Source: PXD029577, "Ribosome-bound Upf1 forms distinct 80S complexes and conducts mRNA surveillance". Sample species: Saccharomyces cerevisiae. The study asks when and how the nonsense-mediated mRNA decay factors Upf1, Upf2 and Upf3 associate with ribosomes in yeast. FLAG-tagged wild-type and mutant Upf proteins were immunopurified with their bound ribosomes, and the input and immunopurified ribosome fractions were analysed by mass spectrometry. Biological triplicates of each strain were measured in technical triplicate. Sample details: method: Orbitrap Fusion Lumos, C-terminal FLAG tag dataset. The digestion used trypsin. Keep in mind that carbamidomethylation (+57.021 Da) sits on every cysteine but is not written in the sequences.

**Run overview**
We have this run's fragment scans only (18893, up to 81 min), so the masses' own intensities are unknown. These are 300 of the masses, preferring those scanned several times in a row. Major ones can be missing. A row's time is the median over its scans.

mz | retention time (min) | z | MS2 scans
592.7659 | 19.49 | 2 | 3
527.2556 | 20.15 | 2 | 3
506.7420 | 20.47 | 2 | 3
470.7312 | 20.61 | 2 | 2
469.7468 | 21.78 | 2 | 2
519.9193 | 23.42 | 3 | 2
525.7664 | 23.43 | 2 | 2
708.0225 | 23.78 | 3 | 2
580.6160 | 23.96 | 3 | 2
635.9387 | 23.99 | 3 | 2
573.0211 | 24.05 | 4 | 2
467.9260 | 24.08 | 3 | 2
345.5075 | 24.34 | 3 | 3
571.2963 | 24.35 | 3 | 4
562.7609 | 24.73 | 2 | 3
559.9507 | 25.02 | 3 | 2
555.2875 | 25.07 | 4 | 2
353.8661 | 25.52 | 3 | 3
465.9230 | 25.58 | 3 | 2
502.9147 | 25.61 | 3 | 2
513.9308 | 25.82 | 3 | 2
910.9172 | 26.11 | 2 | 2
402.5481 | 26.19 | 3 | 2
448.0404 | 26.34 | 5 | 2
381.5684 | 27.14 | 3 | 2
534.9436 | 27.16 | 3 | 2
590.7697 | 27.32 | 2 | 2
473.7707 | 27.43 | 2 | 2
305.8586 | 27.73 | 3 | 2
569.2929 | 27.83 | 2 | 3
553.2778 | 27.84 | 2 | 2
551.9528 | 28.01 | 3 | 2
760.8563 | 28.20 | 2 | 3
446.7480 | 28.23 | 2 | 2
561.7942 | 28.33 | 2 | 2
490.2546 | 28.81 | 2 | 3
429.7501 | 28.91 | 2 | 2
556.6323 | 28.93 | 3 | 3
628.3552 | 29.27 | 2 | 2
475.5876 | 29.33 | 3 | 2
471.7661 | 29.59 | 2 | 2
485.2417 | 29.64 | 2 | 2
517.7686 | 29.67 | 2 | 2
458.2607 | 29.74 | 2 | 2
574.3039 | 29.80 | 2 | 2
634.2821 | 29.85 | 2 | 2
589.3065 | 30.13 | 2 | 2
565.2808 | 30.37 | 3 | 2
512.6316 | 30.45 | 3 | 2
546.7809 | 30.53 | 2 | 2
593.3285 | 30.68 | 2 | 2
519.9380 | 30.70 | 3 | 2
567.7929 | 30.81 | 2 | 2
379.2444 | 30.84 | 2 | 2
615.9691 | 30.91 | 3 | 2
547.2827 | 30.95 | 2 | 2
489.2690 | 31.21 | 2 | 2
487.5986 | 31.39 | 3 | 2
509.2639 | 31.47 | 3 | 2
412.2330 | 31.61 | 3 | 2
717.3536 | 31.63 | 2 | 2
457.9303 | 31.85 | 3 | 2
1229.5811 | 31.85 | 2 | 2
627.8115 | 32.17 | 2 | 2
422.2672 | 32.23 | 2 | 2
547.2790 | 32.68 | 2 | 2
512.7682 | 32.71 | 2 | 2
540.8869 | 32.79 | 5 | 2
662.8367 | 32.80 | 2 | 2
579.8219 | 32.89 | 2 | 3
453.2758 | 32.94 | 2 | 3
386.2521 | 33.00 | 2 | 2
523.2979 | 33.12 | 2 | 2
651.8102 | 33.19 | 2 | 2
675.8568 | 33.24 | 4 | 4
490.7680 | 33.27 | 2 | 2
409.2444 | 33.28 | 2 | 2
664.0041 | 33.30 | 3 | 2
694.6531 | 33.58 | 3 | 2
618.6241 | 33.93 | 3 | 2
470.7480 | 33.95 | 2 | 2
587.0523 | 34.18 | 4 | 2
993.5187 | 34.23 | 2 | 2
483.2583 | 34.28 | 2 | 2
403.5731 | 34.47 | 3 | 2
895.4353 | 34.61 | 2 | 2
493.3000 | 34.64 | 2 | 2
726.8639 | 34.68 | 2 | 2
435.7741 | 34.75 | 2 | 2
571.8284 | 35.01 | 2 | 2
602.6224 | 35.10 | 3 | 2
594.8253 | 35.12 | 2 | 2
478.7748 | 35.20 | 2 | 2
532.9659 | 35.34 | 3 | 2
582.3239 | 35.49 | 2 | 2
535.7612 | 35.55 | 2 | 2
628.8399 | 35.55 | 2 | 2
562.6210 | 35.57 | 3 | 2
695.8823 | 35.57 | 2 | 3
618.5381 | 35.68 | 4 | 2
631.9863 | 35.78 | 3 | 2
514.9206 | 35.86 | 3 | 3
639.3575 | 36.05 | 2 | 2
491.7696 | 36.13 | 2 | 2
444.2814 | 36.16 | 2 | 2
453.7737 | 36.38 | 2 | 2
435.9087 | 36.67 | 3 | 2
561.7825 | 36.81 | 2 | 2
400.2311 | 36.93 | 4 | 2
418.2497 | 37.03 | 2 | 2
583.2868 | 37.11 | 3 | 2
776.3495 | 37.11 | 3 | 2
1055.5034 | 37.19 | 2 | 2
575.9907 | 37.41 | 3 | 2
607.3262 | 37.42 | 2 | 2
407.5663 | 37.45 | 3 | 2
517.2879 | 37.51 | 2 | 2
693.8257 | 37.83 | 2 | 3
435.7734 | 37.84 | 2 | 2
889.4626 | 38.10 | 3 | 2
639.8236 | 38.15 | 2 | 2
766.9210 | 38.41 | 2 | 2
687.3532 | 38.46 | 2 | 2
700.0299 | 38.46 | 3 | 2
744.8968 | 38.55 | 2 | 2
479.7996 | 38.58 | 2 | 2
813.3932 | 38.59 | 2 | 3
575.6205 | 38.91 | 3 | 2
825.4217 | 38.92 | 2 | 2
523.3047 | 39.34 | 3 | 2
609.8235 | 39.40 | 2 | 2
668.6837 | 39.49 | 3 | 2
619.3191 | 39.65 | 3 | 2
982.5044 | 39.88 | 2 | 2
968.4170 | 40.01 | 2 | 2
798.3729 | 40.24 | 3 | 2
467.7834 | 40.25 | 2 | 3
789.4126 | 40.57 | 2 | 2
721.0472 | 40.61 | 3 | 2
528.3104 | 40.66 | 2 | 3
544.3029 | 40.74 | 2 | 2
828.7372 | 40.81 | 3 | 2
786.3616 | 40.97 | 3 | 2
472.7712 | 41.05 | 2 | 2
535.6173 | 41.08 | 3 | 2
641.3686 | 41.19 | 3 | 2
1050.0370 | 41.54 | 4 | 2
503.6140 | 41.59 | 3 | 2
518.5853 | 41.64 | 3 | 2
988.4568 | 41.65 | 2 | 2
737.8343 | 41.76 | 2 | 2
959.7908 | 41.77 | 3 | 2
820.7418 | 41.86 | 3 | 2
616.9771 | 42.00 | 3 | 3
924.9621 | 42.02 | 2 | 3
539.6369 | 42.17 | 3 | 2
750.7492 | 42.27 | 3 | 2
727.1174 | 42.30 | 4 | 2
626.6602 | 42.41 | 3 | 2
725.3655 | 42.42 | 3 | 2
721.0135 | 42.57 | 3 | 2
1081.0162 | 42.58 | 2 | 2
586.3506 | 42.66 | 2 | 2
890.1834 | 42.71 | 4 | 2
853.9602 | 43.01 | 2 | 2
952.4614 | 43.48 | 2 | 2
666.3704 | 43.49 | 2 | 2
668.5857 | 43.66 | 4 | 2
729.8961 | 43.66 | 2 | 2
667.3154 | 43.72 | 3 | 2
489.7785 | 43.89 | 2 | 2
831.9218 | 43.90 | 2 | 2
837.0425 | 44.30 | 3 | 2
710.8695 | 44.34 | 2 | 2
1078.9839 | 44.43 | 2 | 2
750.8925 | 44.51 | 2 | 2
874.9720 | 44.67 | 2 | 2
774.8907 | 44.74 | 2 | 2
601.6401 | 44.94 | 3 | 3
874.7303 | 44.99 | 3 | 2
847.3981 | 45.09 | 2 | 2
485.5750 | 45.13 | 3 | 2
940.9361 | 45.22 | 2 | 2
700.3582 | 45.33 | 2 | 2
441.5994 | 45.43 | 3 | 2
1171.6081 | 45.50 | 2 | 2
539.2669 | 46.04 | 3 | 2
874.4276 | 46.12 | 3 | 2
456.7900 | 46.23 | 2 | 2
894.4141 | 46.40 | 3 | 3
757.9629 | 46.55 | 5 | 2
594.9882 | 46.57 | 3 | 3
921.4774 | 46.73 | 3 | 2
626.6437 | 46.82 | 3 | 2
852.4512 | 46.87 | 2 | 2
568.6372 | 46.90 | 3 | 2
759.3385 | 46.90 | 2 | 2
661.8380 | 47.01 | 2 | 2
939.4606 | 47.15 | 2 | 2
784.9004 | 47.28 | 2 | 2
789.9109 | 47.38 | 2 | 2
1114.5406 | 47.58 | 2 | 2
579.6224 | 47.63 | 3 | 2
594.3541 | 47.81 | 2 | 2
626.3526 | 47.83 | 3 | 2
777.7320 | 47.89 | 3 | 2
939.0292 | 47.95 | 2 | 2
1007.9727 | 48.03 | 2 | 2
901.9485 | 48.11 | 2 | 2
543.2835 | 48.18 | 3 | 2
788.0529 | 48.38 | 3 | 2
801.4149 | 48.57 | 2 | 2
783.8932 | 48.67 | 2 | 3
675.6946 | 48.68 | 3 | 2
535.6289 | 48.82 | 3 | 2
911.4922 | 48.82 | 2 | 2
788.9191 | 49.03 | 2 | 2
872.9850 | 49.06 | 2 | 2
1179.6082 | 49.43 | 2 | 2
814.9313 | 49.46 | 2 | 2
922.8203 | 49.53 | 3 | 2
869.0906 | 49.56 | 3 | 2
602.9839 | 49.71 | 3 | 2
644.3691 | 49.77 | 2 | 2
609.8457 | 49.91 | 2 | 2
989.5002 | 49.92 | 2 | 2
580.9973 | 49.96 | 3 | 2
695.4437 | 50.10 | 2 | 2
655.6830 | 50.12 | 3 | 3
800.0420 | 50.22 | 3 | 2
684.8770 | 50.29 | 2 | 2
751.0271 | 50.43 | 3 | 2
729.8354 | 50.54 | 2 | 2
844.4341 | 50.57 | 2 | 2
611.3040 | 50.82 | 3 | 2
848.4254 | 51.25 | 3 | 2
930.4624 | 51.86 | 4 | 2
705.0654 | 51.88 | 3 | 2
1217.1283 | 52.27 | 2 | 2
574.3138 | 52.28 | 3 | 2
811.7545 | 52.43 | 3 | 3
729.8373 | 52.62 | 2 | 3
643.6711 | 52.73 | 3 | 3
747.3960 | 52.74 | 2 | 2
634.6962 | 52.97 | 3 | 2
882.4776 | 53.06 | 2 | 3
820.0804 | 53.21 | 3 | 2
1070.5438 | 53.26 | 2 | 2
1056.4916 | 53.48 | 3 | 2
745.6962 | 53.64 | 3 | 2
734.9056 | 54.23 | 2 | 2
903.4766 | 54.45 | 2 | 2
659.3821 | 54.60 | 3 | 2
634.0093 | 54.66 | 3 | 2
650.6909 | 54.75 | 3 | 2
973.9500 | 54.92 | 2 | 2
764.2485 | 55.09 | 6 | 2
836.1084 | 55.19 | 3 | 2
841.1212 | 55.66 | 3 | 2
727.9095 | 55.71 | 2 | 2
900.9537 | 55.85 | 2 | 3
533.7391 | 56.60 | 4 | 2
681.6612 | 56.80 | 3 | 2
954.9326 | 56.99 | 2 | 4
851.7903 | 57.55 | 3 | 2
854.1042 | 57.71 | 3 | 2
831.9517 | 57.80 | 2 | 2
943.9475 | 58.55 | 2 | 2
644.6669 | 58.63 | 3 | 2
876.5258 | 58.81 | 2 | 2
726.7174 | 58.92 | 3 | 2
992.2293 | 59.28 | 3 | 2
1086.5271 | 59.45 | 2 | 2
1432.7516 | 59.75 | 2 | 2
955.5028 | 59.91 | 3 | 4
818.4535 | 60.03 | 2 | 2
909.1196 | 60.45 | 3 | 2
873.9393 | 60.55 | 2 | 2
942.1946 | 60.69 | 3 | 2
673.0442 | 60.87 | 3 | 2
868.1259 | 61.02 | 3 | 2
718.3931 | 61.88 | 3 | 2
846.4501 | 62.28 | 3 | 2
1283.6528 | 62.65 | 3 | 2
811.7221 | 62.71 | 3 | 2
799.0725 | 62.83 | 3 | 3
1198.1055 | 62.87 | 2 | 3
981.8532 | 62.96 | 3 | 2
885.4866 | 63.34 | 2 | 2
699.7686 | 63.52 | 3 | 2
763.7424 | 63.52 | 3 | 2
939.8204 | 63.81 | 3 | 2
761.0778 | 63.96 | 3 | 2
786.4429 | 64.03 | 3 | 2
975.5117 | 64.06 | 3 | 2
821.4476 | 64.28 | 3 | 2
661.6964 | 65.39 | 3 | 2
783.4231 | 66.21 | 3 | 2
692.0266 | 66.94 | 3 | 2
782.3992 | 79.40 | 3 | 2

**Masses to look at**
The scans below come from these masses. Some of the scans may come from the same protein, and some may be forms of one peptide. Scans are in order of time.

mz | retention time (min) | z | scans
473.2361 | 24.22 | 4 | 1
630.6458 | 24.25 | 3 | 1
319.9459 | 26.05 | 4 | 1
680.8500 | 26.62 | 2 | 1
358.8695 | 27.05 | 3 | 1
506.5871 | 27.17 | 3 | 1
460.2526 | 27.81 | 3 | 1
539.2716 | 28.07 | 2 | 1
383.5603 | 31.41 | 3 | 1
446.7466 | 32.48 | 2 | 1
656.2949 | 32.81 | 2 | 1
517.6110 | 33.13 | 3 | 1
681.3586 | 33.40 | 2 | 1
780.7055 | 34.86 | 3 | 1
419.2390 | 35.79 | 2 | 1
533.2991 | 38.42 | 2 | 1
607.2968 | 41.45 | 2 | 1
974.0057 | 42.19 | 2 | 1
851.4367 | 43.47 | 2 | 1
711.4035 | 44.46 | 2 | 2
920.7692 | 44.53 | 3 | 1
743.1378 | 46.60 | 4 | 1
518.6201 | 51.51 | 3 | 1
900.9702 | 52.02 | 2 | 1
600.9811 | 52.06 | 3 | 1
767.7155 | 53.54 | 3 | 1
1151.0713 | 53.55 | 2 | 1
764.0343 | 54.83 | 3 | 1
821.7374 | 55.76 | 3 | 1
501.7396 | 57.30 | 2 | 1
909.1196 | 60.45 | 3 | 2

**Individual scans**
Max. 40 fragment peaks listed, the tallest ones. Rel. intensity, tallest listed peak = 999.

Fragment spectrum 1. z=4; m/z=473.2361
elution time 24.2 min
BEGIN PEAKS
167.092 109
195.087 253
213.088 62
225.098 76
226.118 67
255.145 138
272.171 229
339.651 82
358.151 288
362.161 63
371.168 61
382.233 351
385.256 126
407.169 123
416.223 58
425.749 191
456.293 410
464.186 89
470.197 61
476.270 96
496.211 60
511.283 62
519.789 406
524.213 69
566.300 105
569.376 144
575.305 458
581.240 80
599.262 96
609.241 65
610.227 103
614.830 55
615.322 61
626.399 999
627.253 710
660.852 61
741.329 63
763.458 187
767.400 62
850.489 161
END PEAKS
Candidates, best first:
- YGHPDGPQSTSHGIALPR (prob. 99%)
Source protein: Protein translocation protein SEC63 (SEC63, P14906)
Annotated peaks: 626.40 is y6; 627.25 is b6; 575.31 is y11-NH3 2+; 456.29 is y4; 519.79 is y10 2+; 382.23 is y7 2+; 358.15 is b3; 195.09 is internal GH; 272.17 is y2; 425.75 is y8 2+; 763.46 is y7; 850.49 is y8; 569.38 is y5; 255.15 is y2-NH3; 385.26 is y3; 407.17 is internal GHPD; 167.09 is internal GH-CO; 476.27 is y9 2+; 225.10 is internal SH; 226.12 is internal PQ; 609.24 is b6-H2O; 213.09 is internal PD; 470.20 is b9 2+; 660.85 is y13 2+

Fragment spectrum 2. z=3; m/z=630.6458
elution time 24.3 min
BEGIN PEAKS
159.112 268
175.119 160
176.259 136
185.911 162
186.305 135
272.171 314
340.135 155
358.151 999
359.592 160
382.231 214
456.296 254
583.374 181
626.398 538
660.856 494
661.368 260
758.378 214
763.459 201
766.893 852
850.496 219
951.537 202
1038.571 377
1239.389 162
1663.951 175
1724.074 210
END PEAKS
Same neutral mass as scan 1, in a different charge state and at about the same time. Shared peaks include scan 1's b3, y2, y4, y6, y7, y7 2+, y8 and y13 2+.
Candidates, best first:
- YGHPDGPQSTSHGIALPR (prob. 99%)
Source protein: Protein translocation protein SEC63 (SEC63, P14906)
Annotated peaks: 358.15 is b3; 766.89 is y15 2+; 626.40 is y6; 660.86 is y13 2+; 1038.57 is y10; 272.17 is y2; 456.30 is y4; 850.50 is y8; 758.38 is y15-NH3 2+; 382.23 is y7 2+; 951.54 is y9; 763.46 is y7; 175.12 is y1; 340.14 is b3-H2O

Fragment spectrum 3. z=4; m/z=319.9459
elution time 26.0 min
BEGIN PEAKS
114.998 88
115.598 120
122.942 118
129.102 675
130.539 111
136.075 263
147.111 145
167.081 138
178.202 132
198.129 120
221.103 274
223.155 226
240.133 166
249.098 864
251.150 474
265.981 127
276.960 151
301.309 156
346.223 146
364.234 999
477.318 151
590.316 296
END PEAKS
Candidates, best first:
- LLHILPGEEKK (prob. 90%)
Source protein: Multiple RNA-binding domain-containing protein 1 (MRD1, Q06106)
Annotated peaks: 364.23 is b3; 129.10 is y1-H2O; 590.32 is y5; 477.32 is b4; 346.22 is b3-H2O; 147.11 is y1

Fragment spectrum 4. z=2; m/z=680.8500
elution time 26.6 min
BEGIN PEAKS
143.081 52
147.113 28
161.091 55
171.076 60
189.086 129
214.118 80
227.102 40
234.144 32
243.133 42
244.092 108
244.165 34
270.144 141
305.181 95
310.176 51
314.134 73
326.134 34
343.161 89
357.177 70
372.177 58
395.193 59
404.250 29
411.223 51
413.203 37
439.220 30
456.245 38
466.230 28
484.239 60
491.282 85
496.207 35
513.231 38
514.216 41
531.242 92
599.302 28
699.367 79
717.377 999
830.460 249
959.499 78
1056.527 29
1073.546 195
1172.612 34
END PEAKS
Candidates, best first:
- STVNEIPESVASK (prob. 99%)
Source protein: Large ribosomal subunit protein mL44 (MRPL3, P36516)
Annotated peaks: 717.38 is y7; 830.46 is y8; 1073.55 is y10; 270.14 is b3-H2O; 189.09 is b2; 244.09 is internal NE; 305.18 is y3; 531.24 is b5; 343.16 is internal VNE; 491.28 is y5; 214.12 is internal VN; 699.37 is y7-H2O; 959.50 is y9; 314.13 is internal PES; 357.18 is internal NEI; 171.08 is b2-H2O; 484.24 is internal PESVA; 161.09 is a2; 243.13 is internal EI; 514.22 is b5-NH3; 227.10 is internal PE; 456.25 is internal VNEI; 513.23 is b5-H2O; 413.20 is internal PESV; 1172.61 is y11; 234.14 is y2; 404.25 is y4; 1056.53 is b10; 147.11 is y1

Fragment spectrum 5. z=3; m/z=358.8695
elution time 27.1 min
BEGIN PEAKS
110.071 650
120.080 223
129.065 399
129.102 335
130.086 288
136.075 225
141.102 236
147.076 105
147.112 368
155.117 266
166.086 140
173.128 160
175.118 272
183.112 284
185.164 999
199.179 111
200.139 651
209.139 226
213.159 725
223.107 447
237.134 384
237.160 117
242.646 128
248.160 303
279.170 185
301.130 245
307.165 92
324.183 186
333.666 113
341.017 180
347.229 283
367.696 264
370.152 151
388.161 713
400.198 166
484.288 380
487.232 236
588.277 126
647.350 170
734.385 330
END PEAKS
Candidates, best first:
- NLLSYHVTK (prob. 99%)
Source protein: Large ribosomal subunit protein mL44 (MRPL3, P36516)
Annotated peaks: 388.16 is internal SYH; 200.14 is a2; 110.07 is immonium H; 484.29 is y4; 147.11 is y1; 129.10 is y1-H2O; 734.39 is y6; 248.16 is y2; 130.09 is y1-NH3; 347.23 is y3; 367.70 is y6 2+; 487.23 is internal SYHV; 136.08 is immonium Y; 324.18 is y5 2+; 647.35 is y5; 400.20 is internal YHV; 370.15 is internal SYH-H2O; 242.65 is y4 2+

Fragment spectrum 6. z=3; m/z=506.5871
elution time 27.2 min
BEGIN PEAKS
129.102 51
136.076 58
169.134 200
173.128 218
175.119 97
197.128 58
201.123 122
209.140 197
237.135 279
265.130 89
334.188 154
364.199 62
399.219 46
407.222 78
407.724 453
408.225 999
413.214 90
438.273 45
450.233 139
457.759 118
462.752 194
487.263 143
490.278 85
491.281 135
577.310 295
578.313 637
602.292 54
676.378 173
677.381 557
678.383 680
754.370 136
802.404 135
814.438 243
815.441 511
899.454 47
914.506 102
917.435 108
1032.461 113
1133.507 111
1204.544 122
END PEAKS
Candidates, best first:
- LSIATDYSNDYKK (prob. 90%)
Source protein: Ceramide very long chain fatty acid hydroxylase SCS7 (SCS7, Q03529)
Annotated peaks: 173.13 is a2; 754.37 is y6; 1204.54 is y10; 201.12 is b2; 1032.46 is y8; 1133.51 is y9; 917.44 is y7; 136.08 is immonium Y; 129.10 is y1-H2O; 438.27 is y3
Likely also present: LPSIDPNTR (2+), giving 175.12 is y1; 487.26 is y4; 602.29 is y5; 802.40 is y7; 899.45 is y8

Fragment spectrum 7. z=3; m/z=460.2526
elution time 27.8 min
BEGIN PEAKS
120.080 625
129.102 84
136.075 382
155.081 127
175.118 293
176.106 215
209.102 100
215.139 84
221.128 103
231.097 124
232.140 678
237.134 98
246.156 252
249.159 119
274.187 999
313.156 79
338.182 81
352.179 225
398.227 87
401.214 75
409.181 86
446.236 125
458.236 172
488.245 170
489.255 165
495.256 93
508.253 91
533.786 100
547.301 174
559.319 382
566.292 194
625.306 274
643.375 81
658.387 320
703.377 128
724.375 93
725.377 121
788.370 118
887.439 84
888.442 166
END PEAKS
Candidates, best first:
- QALAEAHVIGDVR (prob. 99%)
Source protein: Multiple RNA-binding domain-containing protein 1 (MRD1, Q06106)
Annotated peaks: 274.19 is y2; 559.32 is y5; 658.39 is y6; 175.12 is y1; 352.18 is b7-H2O 2+; 566.29 is b6-H2O; 446.24 is y4; 533.79 is y10 2+; 495.26 is b5-H2O; 398.23 is y7 2+; 409.18 is internal AEAH
Likely also present: FTEIYVHSPER (3+), giving 401.21 is y3; 488.25 is y4; 625.31 is y5; 724.38 is y6; 887.44 is y7

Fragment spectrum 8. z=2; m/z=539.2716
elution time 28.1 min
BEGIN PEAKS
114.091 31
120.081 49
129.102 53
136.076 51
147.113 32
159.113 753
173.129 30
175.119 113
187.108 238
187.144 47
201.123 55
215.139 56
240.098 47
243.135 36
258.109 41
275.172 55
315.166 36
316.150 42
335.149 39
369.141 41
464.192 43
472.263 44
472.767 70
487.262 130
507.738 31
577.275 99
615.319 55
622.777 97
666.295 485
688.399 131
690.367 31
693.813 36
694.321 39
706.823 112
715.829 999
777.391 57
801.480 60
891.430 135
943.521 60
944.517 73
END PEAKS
Candidates, best first:
- SVNSLIECR (prob. 99%)
Source protein: Replication factor C subunit 5 (RFC5, P38251)
Annotated peaks: 159.11 is a2; 187.11 is b2; 891.43 is y7; 175.12 is y1; 577.28 is y4; 777.39 is y6; 464.19 is y3; 335.15 is y2; 315.17 is internal NSL

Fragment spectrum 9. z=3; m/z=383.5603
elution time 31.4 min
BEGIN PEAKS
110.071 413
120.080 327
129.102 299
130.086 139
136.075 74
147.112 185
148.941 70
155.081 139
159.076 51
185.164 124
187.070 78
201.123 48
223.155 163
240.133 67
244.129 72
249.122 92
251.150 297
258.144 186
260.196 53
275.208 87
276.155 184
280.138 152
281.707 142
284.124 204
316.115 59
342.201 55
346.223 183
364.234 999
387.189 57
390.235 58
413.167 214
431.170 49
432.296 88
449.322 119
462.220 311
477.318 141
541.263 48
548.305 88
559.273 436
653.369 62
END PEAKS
Compared with scan 3, the neutral mass is about 128.10 Da lighter. Recurring here: scan 3's b3, b4 and y1. Moved by the same mass: that scan's y5 to 462.22 (y4 here).
Candidates, best first:
- LLHILPGEEK (prob. 99%)
Source protein: Multiple RNA-binding domain-containing protein 1 (MRD1, Q06106)
Annotated peaks: 364.23 is b3; 559.27 is y5; 110.07 is immonium H; 462.22 is y4; 129.10 is y1-H2O; 251.15 is internal LH; 413.17 is internal PGEE; 284.12 is internal PGE; 258.14 is y2-H2O; 147.11 is y1; 276.16 is y2; 346.22 is b3-H2O; 223.16 is internal LH-CO; 280.14 is y5 2+; 477.32 is b4; 130.09 is y1-NH3; 155.08 is internal PG; 449.32 is a4; 187.07 is internal GE; 316.12 is internal GEE; 387.19 is y3-H2O; 159.08 is internal GE-CO; 541.26 is y5-H2O

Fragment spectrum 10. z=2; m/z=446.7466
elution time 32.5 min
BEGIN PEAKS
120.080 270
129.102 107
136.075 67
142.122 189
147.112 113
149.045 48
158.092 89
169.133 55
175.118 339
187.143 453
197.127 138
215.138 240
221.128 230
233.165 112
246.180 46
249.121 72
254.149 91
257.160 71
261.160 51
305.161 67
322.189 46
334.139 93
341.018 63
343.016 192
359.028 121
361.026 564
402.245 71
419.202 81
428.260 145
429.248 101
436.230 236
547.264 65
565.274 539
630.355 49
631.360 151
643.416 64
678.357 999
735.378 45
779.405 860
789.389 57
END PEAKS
Candidates, best first:
- ITIENFR (prob. 99%)
Source protein: Cytoplasmic export protein 1 (CEX1, Q12453)
Annotated peaks: 678.36 is y5; 779.41 is y6; 565.27 is y4; 187.14 is a2; 175.12 is y1; 120.08 is immonium F; 215.14 is b2; 436.23 is y3; 197.13 is b2-H2O; 158.09 is y1-NH3; 419.20 is y3-NH3; 305.16 is y2-NH3; 547.26 is y4-H2O; 322.19 is y2

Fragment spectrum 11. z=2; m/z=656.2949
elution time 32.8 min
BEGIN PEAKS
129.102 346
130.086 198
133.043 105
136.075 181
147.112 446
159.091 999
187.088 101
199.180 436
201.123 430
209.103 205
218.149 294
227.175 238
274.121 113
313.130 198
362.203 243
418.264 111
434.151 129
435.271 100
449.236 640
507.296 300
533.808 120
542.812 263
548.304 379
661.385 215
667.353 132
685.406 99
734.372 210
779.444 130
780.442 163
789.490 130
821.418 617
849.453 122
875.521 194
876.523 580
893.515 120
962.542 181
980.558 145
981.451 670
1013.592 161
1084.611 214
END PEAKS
Candidates, best first:
- GSWCCLVSSQK (prob. 99%)
Source protein: Protein translocation protein SEC63 (SEC63, P14906)
Annotated peaks: 159.09 is immonium W; 981.45 is y8; 449.24 is y4; 821.42 is y7; 147.11 is y1; 548.30 is y5; 129.10 is y1-H2O; 362.20 is y3; 661.39 is y6; 130.09 is y1-NH3; 313.13 is b3-H2O; 434.15 is internal SWC; 274.12 is internal CL; 133.04 is immonium C(cam)

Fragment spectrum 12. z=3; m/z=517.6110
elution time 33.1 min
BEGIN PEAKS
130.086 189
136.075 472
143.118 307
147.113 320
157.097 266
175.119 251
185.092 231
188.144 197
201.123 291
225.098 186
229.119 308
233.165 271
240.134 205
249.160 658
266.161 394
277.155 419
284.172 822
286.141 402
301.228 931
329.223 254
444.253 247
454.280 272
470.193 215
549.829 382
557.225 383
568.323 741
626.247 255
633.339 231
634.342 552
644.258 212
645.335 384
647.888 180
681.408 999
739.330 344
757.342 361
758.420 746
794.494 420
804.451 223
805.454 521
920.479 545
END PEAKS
Candidates, best first:
- SPENESLILNAVHK (prob. 98%)
Source protein: Cytoplasmic export protein 1 (CEX1, Q12453)
Annotated peaks: 681.41 is y6; 284.17 is y2; 568.32 is y5; 794.49 is y7; 286.14 is a3; 266.16 is y2-H2O; 557.23 is b5; 757.34 is b7; 739.33 is b7-H2O; 147.11 is y1; 454.28 is y4; 157.10 is a2; 626.25 is b6-H2O; 185.09 is b2; 470.19 is internal PENE; 644.26 is b6; 130.09 is y1-NH3

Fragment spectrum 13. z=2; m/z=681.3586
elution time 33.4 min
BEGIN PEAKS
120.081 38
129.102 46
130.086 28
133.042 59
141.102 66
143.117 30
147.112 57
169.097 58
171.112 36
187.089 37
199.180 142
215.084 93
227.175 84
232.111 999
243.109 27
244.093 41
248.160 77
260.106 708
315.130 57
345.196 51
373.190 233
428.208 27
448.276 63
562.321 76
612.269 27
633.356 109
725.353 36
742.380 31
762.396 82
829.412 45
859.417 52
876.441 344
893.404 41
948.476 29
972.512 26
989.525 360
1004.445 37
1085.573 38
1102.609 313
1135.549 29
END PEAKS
Candidates, best first:
- CVIINEANSLTK (prob. 99%)
Source protein: Replication factor C subunit 5 (RFC5, P38251)
Annotated peaks: 232.11 is a2; 260.11 is b2; 989.53 is y9; 876.44 is y8; 1102.61 is y10; 373.19 is b3; 199.18 is internal II-CO; 633.36 is y6; 227.18 is internal II; 762.40 is y7; 248.16 is y2; 562.32 is y5; 448.28 is y4; 133.04 is a1; 147.11 is y1; 315.13 is internal NEA; 859.42 is y8-NH3; 345.20 is a3; 129.10 is y1-H2O; 244.09 is internal NE; 1085.57 is y10-NH3; 130.09 is y1-NH3

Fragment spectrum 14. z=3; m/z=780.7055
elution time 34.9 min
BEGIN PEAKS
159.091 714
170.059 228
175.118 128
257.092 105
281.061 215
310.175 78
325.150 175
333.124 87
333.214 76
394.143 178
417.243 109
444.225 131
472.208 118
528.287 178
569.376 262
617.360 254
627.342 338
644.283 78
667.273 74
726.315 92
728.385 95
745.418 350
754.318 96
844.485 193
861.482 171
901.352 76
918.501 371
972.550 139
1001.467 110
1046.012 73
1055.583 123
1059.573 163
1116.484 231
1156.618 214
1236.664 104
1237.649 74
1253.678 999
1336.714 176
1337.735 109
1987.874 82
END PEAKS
Candidates, best first:
- WSGENTQHM[+15.9949]PPSQVQSLLER (prob. 90%)
Source protein: Uncharacterized transporter YBR287W (YBR287W, P38355)
Annotated peaks: 1253.68 is y11; 159.09 is immonium W; 745.42 is y6; 627.34 is y11 2+; 617.36 is y5; 1156.62 is y10; 844.49 is y7; 1336.71 is y12-CH4SO; 1059.57 is y9; 972.55 is y8; 175.12 is y1; 417.24 is y3; 728.39 is y6-NH3

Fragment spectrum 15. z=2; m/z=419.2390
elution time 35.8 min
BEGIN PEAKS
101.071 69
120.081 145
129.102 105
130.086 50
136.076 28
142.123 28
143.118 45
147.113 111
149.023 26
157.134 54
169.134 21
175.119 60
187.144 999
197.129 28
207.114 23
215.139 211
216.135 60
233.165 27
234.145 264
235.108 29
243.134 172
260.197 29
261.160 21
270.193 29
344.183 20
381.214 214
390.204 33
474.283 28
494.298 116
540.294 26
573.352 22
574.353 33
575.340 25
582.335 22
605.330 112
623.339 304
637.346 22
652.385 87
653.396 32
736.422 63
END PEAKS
Candidates, best first:
- TLELFSK (prob. 99%)
Source protein: Ceramide very long chain fatty acid hydroxylase SCS7 (SCS7, Q03529)
Annotated peaks: 187.14 is a2; 623.34 is y5; 234.15 is y2; 381.21 is y3; 215.14 is b2; 243.13 is internal LE; 120.08 is immonium F; 494.30 is y4; 605.33 is y5-H2O; 147.11 is y1; 129.10 is y1-H2O; 736.42 is y6; 216.14 is y2-H2O; 130.09 is y1-NH3; 390.20 is internal ELF; 235.11 is internal FS; 197.13 is b2-H2O; 233.17 is internal LF-CO; 207.11 is internal FS-CO; 261.16 is internal LF; 344.18 is b3

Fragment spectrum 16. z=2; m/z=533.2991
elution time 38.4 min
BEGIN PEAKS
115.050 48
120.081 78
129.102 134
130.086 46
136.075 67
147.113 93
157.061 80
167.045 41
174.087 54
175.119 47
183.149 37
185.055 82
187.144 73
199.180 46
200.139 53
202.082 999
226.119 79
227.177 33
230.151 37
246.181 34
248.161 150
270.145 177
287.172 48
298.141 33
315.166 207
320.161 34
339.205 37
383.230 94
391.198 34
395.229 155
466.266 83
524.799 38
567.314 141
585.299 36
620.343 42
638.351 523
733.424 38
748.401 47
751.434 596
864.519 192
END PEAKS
Candidates, best first:
- SNILATAFTK (prob. 99%)
Source protein: Cytoplasmic export protein 1 (CEX1, Q12453)
Annotated peaks: 202.08 is b2; 751.43 is y7; 638.35 is y6; 315.17 is b3; 864.52 is y8; 395.23 is y3; 248.16 is y2; 567.31 is y5; 129.10 is y1-H2O; 147.11 is y1; 466.27 is y4; 185.06 is b2-NH3; 120.08 is immonium F; 174.09 is a2; 287.17 is a3; 199.18 is internal IL-CO; 130.09 is y1-NH3; 620.34 is y6-H2O; 733.42 is y7-H2O; 230.15 is y2-H2O; 320.16 is internal TAF; 391.20 is internal ATAF; 227.18 is internal IL; 298.14 is b3-NH3

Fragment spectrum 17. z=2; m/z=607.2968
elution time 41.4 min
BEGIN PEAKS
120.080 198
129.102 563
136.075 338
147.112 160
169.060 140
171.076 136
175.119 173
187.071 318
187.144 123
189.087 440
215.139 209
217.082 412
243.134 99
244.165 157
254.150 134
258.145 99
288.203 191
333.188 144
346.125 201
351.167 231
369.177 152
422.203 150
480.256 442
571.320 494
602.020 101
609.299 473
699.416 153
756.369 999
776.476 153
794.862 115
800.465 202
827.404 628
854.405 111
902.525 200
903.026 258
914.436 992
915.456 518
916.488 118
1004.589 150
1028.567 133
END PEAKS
Candidates, best first:
- EGLSAFEFASR (prob. 99%)
Source protein: Cytoplasmic export protein 1 (CEX1, Q12453)
Annotated peaks: 756.37 is y6; 914.44 is y8; 827.40 is y7; 609.30 is y5; 480.26 is y4; 187.07 is b2; 120.08 is immonium F; 175.12 is y1; 369.18 is b4-H2O; 333.19 is y3; 169.06 is b2-H2O; 258.15 is internal GLS

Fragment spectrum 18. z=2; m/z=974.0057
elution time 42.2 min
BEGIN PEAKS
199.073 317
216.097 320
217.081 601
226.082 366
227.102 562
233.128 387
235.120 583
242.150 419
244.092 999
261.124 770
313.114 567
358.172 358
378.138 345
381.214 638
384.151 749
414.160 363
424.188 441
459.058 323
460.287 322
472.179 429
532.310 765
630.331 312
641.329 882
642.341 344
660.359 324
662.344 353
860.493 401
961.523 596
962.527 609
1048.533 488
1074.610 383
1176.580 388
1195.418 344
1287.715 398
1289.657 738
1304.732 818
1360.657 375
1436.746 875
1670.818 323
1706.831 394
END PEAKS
Candidates, best first:
- IYPHFIQGLTDSDATLR (prob. 90%)
Source protein: Cytoplasmic export protein 1 (CEX1, Q12453)
Annotated peaks: 1436.75 is y13; 1289.66 is y12; 1048.53 is y10; 1176.58 is y11; 662.34 is y6; 1670.82 is y15; 460.29 is y4

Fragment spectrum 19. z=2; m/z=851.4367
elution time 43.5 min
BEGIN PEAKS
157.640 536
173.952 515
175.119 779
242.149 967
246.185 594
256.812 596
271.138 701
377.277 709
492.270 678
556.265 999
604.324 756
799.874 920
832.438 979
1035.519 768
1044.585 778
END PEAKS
Candidates, best first:
- LDDQWLVEVDDKVK (prob. 90%)
Source protein: Regulator of ribosome biosynthesis (RRS1, Q08746)
Annotated peaks: 832.44 is y7; 1044.59 is y9; 604.32 is y5; 246.19 is y2

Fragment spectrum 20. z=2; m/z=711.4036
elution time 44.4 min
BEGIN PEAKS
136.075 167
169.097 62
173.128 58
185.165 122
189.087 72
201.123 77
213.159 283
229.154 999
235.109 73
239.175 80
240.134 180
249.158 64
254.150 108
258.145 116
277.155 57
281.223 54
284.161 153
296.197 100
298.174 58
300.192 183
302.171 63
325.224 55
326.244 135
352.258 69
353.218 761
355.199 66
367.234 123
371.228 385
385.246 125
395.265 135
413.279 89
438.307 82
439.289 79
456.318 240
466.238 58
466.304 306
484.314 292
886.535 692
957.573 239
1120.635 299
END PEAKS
Candidates, best first:
- TSIYAPSLITLSR (prob. 90%)
Source protein: KH domain-containing protein YLL032C (YLL032C, Q07834)
Annotated peaks: 886.54 is y8; 1120.64 is y10; 957.57 is y9; 136.08 is immonium Y; 284.16 is b3-H2O; 189.09 is b2; 302.17 is b3; 298.17 is internal PSL

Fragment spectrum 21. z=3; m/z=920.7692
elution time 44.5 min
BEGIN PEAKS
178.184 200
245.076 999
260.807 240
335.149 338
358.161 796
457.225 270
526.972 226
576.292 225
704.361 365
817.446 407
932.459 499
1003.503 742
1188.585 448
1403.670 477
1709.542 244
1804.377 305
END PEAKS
Candidates, best first:
- DEIVLSGNSVEDVSQNAADLQQICR (prob. 90%)
Source protein: Large ribosomal subunit protein uL6A (RPL9A, P05738) (or a close relative)
Annotated peaks: 245.08 is b2; 358.16 is b3; 1003.50 is y8; 932.46 is y7; 1403.67 is y12; 1188.59 is y10; 817.45 is y6; 704.36 is y5; 335.15 is y2; 457.23 is b4; 576.29 is y4

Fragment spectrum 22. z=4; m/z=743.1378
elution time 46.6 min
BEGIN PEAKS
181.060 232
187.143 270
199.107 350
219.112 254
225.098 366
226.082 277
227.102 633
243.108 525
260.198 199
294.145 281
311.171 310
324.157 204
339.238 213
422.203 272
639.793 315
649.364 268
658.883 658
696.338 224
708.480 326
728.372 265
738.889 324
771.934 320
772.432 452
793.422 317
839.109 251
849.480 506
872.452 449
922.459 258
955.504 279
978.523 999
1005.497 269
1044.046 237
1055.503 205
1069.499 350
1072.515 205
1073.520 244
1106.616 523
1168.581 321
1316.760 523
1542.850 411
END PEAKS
Candidates, best first:
- QNITAFAHEQSSIPEPLKESIFNQLK (prob. 90%)
Source protein: Large ribosomal subunit protein uL13m (MRPL23, Q12487)
Annotated peaks: 978.52 is y8; 658.88 is y11 2+; 227.10 is internal PE; 243.11 is b2; 1106.62 is y9; 1316.76 is y11; 849.48 is y7; 772.43 is y13 2+ isotope; 1542.85 is y13; 225.10 is b2-H2O; 199.11 is internal PE-CO; 738.89 is p-NH3 4+; 771.93 is y13 2+; 226.08 is b2-NH3; 649.36 is y5; 728.37 is b7-H2O; 219.11 is internal AF; 1044.05 is y18 2+; 339.24 is internal PLK; 324.16 is internal PEP; 260.20 is y2

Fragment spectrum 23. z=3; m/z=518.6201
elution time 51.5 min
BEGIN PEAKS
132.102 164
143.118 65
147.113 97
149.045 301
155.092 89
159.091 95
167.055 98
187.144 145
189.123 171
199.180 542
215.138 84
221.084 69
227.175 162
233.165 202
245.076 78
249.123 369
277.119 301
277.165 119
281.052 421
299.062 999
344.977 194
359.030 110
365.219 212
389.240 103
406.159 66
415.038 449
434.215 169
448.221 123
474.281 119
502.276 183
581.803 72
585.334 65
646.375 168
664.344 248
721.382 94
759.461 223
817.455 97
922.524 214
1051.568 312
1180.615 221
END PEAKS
Candidates, best first:
- ILFEEYLEKLEK (prob. 99%)
Source protein: Cytoplasmic export protein 1 (CEX1, Q12453)
Annotated peaks: 199.18 is a2; 1051.57 is y8; 664.34 is y10 2+; 759.46 is y6; 1180.62 is y9; 922.52 is y7; 646.38 is y5; 227.18 is b2; 389.24 is y3; 147.11 is y1; 581.80 is y9-H2O 2+; 406.16 is internal FEE

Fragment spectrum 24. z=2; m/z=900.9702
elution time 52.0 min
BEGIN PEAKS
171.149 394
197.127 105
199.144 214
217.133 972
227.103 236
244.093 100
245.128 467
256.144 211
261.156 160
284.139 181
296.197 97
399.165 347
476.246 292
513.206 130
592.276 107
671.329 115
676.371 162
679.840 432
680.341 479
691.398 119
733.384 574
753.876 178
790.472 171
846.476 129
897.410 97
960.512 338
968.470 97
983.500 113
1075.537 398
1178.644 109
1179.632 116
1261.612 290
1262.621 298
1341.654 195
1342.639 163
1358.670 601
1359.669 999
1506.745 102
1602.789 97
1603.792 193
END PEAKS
Candidates, best first:
- VVPFPWDNLGSLSQNK (prob. 99%)
Source protein: Cytoplasmic export protein 1 (CEX1, Q12453)
Annotated peaks: 217.13 is internal PF-CO; 1358.67 is y12; 733.38 is y7; 680.34 is y12 2+ isotope; 245.13 is internal PF; 679.84 is y12 2+; 1075.54 is y10; 171.15 is a2; 399.17 is internal PWD; 960.51 is y9; 1262.62 is y11 isotope; 476.25 is y4; 1261.61 is y11; 199.14 is b2; 256.14 is internal PW-CO; 1341.65 is y12-NH3; 284.14 is internal PW; 261.16 is y2; 513.21 is internal PWDN; 846.48 is y8; 671.33 is y12-NH3 2+; 197.13 is internal VP; 296.20 is b3; 1602.79 is y14

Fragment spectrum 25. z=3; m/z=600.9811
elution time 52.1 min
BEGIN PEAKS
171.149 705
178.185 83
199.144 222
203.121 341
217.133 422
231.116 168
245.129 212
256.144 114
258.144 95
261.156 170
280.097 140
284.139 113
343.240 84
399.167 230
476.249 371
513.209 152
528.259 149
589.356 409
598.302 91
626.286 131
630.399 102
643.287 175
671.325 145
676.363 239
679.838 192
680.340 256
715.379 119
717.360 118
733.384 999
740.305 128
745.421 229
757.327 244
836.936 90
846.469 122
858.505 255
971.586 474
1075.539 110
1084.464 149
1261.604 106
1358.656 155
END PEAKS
The same neutral mass as scan 24, in a different charge state and at about the same time. Recurring here: scan 24's b2, y2, y4, y7, y8, y10 and y12 2+.
Candidates, best first:
- VVPFPWDNLGSLSQNK (prob. 99%)
Source protein: Cytoplasmic export protein 1 (CEX1, Q12453)
Annotated peaks: 733.38 is y7; 171.15 is a2; 217.13 is internal PF-CO; 476.25 is y4; 680.34 is y12 2+ isotope; 757.33 is internal PFPWDN; 676.36 is y6; 399.17 is internal PWD; 199.14 is b2; 245.13 is internal PF; 679.84 is y12 2+; 643.29 is internal PFPWD; 261.16 is y2; 513.21 is internal PWDN; 528.26 is internal PFPW; 671.33 is y12-NH3 2+; 846.47 is y8; 715.38 is y7-H2O; 256.14 is internal PW-CO; 284.14 is internal PW; 1075.54 is y10; 258.14 is internal LGS

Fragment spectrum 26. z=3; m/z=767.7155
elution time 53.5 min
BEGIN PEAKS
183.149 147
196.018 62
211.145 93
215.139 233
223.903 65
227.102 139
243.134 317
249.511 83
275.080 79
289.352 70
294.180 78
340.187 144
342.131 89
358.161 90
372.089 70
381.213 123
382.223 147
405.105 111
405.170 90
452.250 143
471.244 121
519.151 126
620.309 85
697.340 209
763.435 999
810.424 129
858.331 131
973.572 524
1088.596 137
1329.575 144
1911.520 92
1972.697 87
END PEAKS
Candidates, best first:
- IELDPELNCEDPLPTLASFK (prob. 99%)
Source protein: Non-histone protein 10 (NHP10, Q03435)
Annotated peaks: 763.44 is y7; 973.57 is y9; 243.13 is b2; 215.14 is a2; 697.34 is b6; 382.22 is y7 2+; 183.15 is internal PL-CO; 340.19 is internal PEL; 452.25 is y4; 227.10 is internal PE; 1088.60 is y10; 810.42 is b7; 519.15 is internal NCED; 381.21 is y3; 471.24 is b4; 405.11 is internal CED; 211.15 is internal PL; 358.16 is internal ELD; 342.13 is internal DPE; 275.08 is internal NC; 294.18 is y2

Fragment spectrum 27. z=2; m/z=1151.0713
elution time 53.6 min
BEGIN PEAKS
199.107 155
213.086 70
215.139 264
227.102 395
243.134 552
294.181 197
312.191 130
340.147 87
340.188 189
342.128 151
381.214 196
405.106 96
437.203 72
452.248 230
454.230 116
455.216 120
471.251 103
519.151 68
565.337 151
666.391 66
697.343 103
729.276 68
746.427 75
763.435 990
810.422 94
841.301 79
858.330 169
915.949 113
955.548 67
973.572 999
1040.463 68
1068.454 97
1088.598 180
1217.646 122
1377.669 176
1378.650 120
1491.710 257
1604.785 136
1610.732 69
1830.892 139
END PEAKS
Same neutral mass as scan 26, in a different charge state and at about the same time. The peaks in common include that scan's b6, b7, y2, y3, y4, y7, y9 and y10.
Candidates, best first:
- IELDPELNCEDPLPTLASFK (prob. 99%)
Source protein: Non-histone protein 10 (NHP10, Q03435)
Annotated peaks: 973.57 is y9; 763.44 is y7; 243.13 is b2; 227.10 is internal PE; 215.14 is a2; 1491.71 is y13; 452.25 is y4; 294.18 is y2; 381.21 is y3; 340.19 is internal PEL; 1088.60 is y10; 1377.67 is y12; 199.11 is internal PT; 342.13 is internal DPE; 565.34 is y5; 1830.89 is y16; 1604.79 is y14; 312.19 is internal LPT; 1217.65 is y11; 455.22 is internal ELDP; 454.23 is internal PELN; 915.95 is y16 2+; 471.25 is b4; 697.34 is b6; 405.11 is internal CED; 810.42 is b7; 213.09 is internal DP; 519.15 is internal NCED; 955.55 is y9-H2O; 666.39 is y6

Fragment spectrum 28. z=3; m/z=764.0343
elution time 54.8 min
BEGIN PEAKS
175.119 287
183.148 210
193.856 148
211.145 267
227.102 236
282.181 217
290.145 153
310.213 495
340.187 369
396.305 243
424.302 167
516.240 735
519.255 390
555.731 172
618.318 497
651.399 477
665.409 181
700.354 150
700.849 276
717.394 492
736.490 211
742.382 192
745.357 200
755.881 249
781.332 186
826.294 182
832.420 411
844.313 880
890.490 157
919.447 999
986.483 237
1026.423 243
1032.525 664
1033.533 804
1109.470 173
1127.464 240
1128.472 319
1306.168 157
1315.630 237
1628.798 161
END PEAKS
Candidates, best first:
- CPAPSDSEISTILSDVVTNER (prob. 90%)
Source protein: Replication factor C subunit 5 (RFC5, P38251)
Annotated peaks: 919.45 is y8; 844.31 is b8; 1033.53 is y9 isotope; 1032.53 is y9; 618.32 is y5; 717.39 is y6; 832.42 is y7; 519.26 is y4; 1128.47 is b11-H2O isotope; 175.12 is y1; 1026.42 is b10-H2O; 1127.46 is b11-H2O; 826.29 is b8-H2O; 700.35 is y6-NH3

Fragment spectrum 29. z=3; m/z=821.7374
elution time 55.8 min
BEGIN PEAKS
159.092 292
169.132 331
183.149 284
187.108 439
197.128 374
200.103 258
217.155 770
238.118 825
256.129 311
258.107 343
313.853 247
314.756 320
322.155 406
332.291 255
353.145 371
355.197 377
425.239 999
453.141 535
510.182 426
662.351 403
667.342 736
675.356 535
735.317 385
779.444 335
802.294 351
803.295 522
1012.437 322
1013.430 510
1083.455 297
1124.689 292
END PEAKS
Candidates, best first:
- WYCYEPLAQQEPVIDPGTVVV (prob. 90%)
Source protein: Large ribosomal subunit protein mL44 (MRPL3, P36516)
Annotated peaks: 425.24 is internal PVID; 238.12 is internal PGT-H2O; 217.16 is y2; 667.34 is internal PLAQQE; 510.18 is b3; 322.16 is a2; 355.20 is internal PGTV; 802.29 is b5; 1012.44 is b7; 256.13 is internal PGT; 1083.46 is b8; 159.09 is immonium W

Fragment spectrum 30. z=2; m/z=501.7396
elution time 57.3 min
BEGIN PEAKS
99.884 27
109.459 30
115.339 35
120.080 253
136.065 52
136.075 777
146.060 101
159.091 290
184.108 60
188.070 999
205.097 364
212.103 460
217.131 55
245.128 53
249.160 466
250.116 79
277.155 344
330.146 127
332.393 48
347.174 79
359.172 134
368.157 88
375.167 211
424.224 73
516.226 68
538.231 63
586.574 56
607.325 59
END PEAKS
Candidates, best first:
- YLFPNYW (prob. 98%)
Source protein: S-methyl-5'-thioadenosine phosphorylase (MEU1, Q07938)
Annotated peaks: 136.08 is immonium Y; 249.16 is a2; 212.10 is internal PN; 205.10 is y1; 277.16 is b2; 159.09 is immonium W; 120.08 is immonium F; 375.17 is internal PNY; 359.17 is internal FPN; 368.16 is y2; 424.22 is b3; 184.11 is internal PN-CO; 245.13 is internal FP

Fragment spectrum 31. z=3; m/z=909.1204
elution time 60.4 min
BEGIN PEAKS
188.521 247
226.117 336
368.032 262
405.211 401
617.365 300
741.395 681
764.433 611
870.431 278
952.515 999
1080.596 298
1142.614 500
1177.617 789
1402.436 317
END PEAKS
Candidates, best first:
- IPGLCTVLETFDSDPQSTFIVTER (prob. 90%)
Source protein: Cytoplasmic export protein 1 (CEX1, Q12453)
Annotated peaks: 952.52 is y8; 1177.62 is y10; 741.40 is b7; 764.43 is y6; 405.21 is y3; 617.37 is y5

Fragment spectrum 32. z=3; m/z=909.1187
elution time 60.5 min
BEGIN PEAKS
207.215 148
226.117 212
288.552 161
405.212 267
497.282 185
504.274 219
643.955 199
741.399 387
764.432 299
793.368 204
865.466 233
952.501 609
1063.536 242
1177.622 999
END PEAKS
Same precursor as scan 31 and at about the same time. The peaks in common include scan 31's b7, y3, y6, y8 and y10.
Candidates, best first:
- IPGLCTVLETFDSDPQSTFIVTER (prob. 90%)
Source protein: Cytoplasmic export protein 1 (CEX1, Q12453)
Annotated peaks: 1177.62 is y10; 952.50 is y8; 741.40 is b7; 764.43 is y6; 405.21 is y3; 1063.54 is y9-NH3; 865.47 is y7; 504.27 is y4; 226.12 is internal PQ

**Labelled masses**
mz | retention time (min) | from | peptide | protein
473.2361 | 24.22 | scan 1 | YGHPDGPQSTSHGIALPR | SEC63
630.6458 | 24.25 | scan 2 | YGHPDGPQSTSHGIALPR | SEC63
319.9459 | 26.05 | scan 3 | LLHILPGEEKK | MRD1
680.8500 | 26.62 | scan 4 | STVNEIPESVASK | MRPL3
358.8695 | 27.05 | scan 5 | NLLSYHVTK | MRPL3
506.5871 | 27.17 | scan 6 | LSIATDYSNDYKK | SCS7
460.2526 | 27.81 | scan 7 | QALAEAHVIGDVR | MRD1
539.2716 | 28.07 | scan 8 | SVNSLIECR | RFC5
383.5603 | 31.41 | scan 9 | LLHILPGEEK | MRD1
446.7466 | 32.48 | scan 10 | ITIENFR | CEX1
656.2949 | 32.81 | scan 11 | GSWCCLVSSQK | SEC63
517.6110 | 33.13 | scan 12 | SPENESLILNAVHK | CEX1
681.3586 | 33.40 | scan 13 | CVIINEANSLTK | RFC5
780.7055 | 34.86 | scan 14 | WSGENTQHM[+15.9949]PPSQVQSLLER | YBR287W
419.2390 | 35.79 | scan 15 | TLELFSK | SCS7
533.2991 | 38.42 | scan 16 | SNILATAFTK | CEX1
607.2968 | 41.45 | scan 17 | EGLSAFEFASR | CEX1
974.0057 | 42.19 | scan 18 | IYPHFIQGLTDSDATLR | CEX1
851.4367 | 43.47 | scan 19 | LDDQWLVEVDDKVK | RRS1
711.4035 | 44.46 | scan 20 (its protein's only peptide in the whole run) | TSIYAPSLITLSR | YLL032C (rests on one peptide)
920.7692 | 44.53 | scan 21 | DEIVLSGNSVEDVSQNAADLQQICR | RPL9A (or a close relative)
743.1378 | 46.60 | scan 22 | QNITAFAHEQSSIPEPLKESIFNQLK | MRPL23
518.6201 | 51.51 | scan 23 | ILFEEYLEKLEK | CEX1
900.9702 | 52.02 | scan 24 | VVPFPWDNLGSLSQNK | CEX1
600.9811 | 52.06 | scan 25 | VVPFPWDNLGSLSQNK | CEX1
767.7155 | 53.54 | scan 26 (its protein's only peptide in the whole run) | IELDPELNCEDPLPTLASFK | NHP10 (rests on one peptide)
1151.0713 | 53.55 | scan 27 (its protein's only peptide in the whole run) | IELDPELNCEDPLPTLASFK | NHP10 (rests on one peptide)
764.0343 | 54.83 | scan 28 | CPAPSDSEISTILSDVVTNER | RFC5
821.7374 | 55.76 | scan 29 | WYCYEPLAQQEPVIDPGTVVV | MRPL3
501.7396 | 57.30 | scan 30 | YLFPNYW | MEU1
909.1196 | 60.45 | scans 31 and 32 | IPGLCTVLETFDSDPQSTFIVTER | CEX1

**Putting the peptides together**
- Scans 1, 2 and 11: 2 peptides of Protein translocation protein SEC63 (SEC63, P14906). These scans cover residues 195-212 and 511-521 of its 663 residues.
- Scans 3, 7 and 9: 3 peptides of Multiple RNA-binding domain-containing protein 1 (MRD1, Q06106). These scans cover residues 415-425 and 495-507 of its 887 residues.
- Scans 4, 5 and 29: 3 peptides of Large ribosomal subunit protein mL44 (MRPL3, P36516). These scans cover residues 82-94, 161-169 and 370-390 of its 390 residues.
- Scans 6 and 15: 2 peptides of Ceramide very long chain fatty acid hydroxylase SCS7 (SCS7, Q03529). These scans cover residues 8-14 and 132-144 of its 384 residues.
- Scans 8, 13 and 28: 3 peptides of Replication factor C subunit 5 (RFC5, P38251). These scans cover residues 137-148, 190-210 and 275-283 of its 354 residues.
- Scans 10, 12, 16, 17, 18, 23, 24, 25, 31 and 32: 8 peptides of Cytoplasmic export protein 1 (CEX1, Q12453). These scans cover residues 52-65, 71-110, 160-170, 224-230, 385-401, 462-471 and 525-536 of its 761 residues.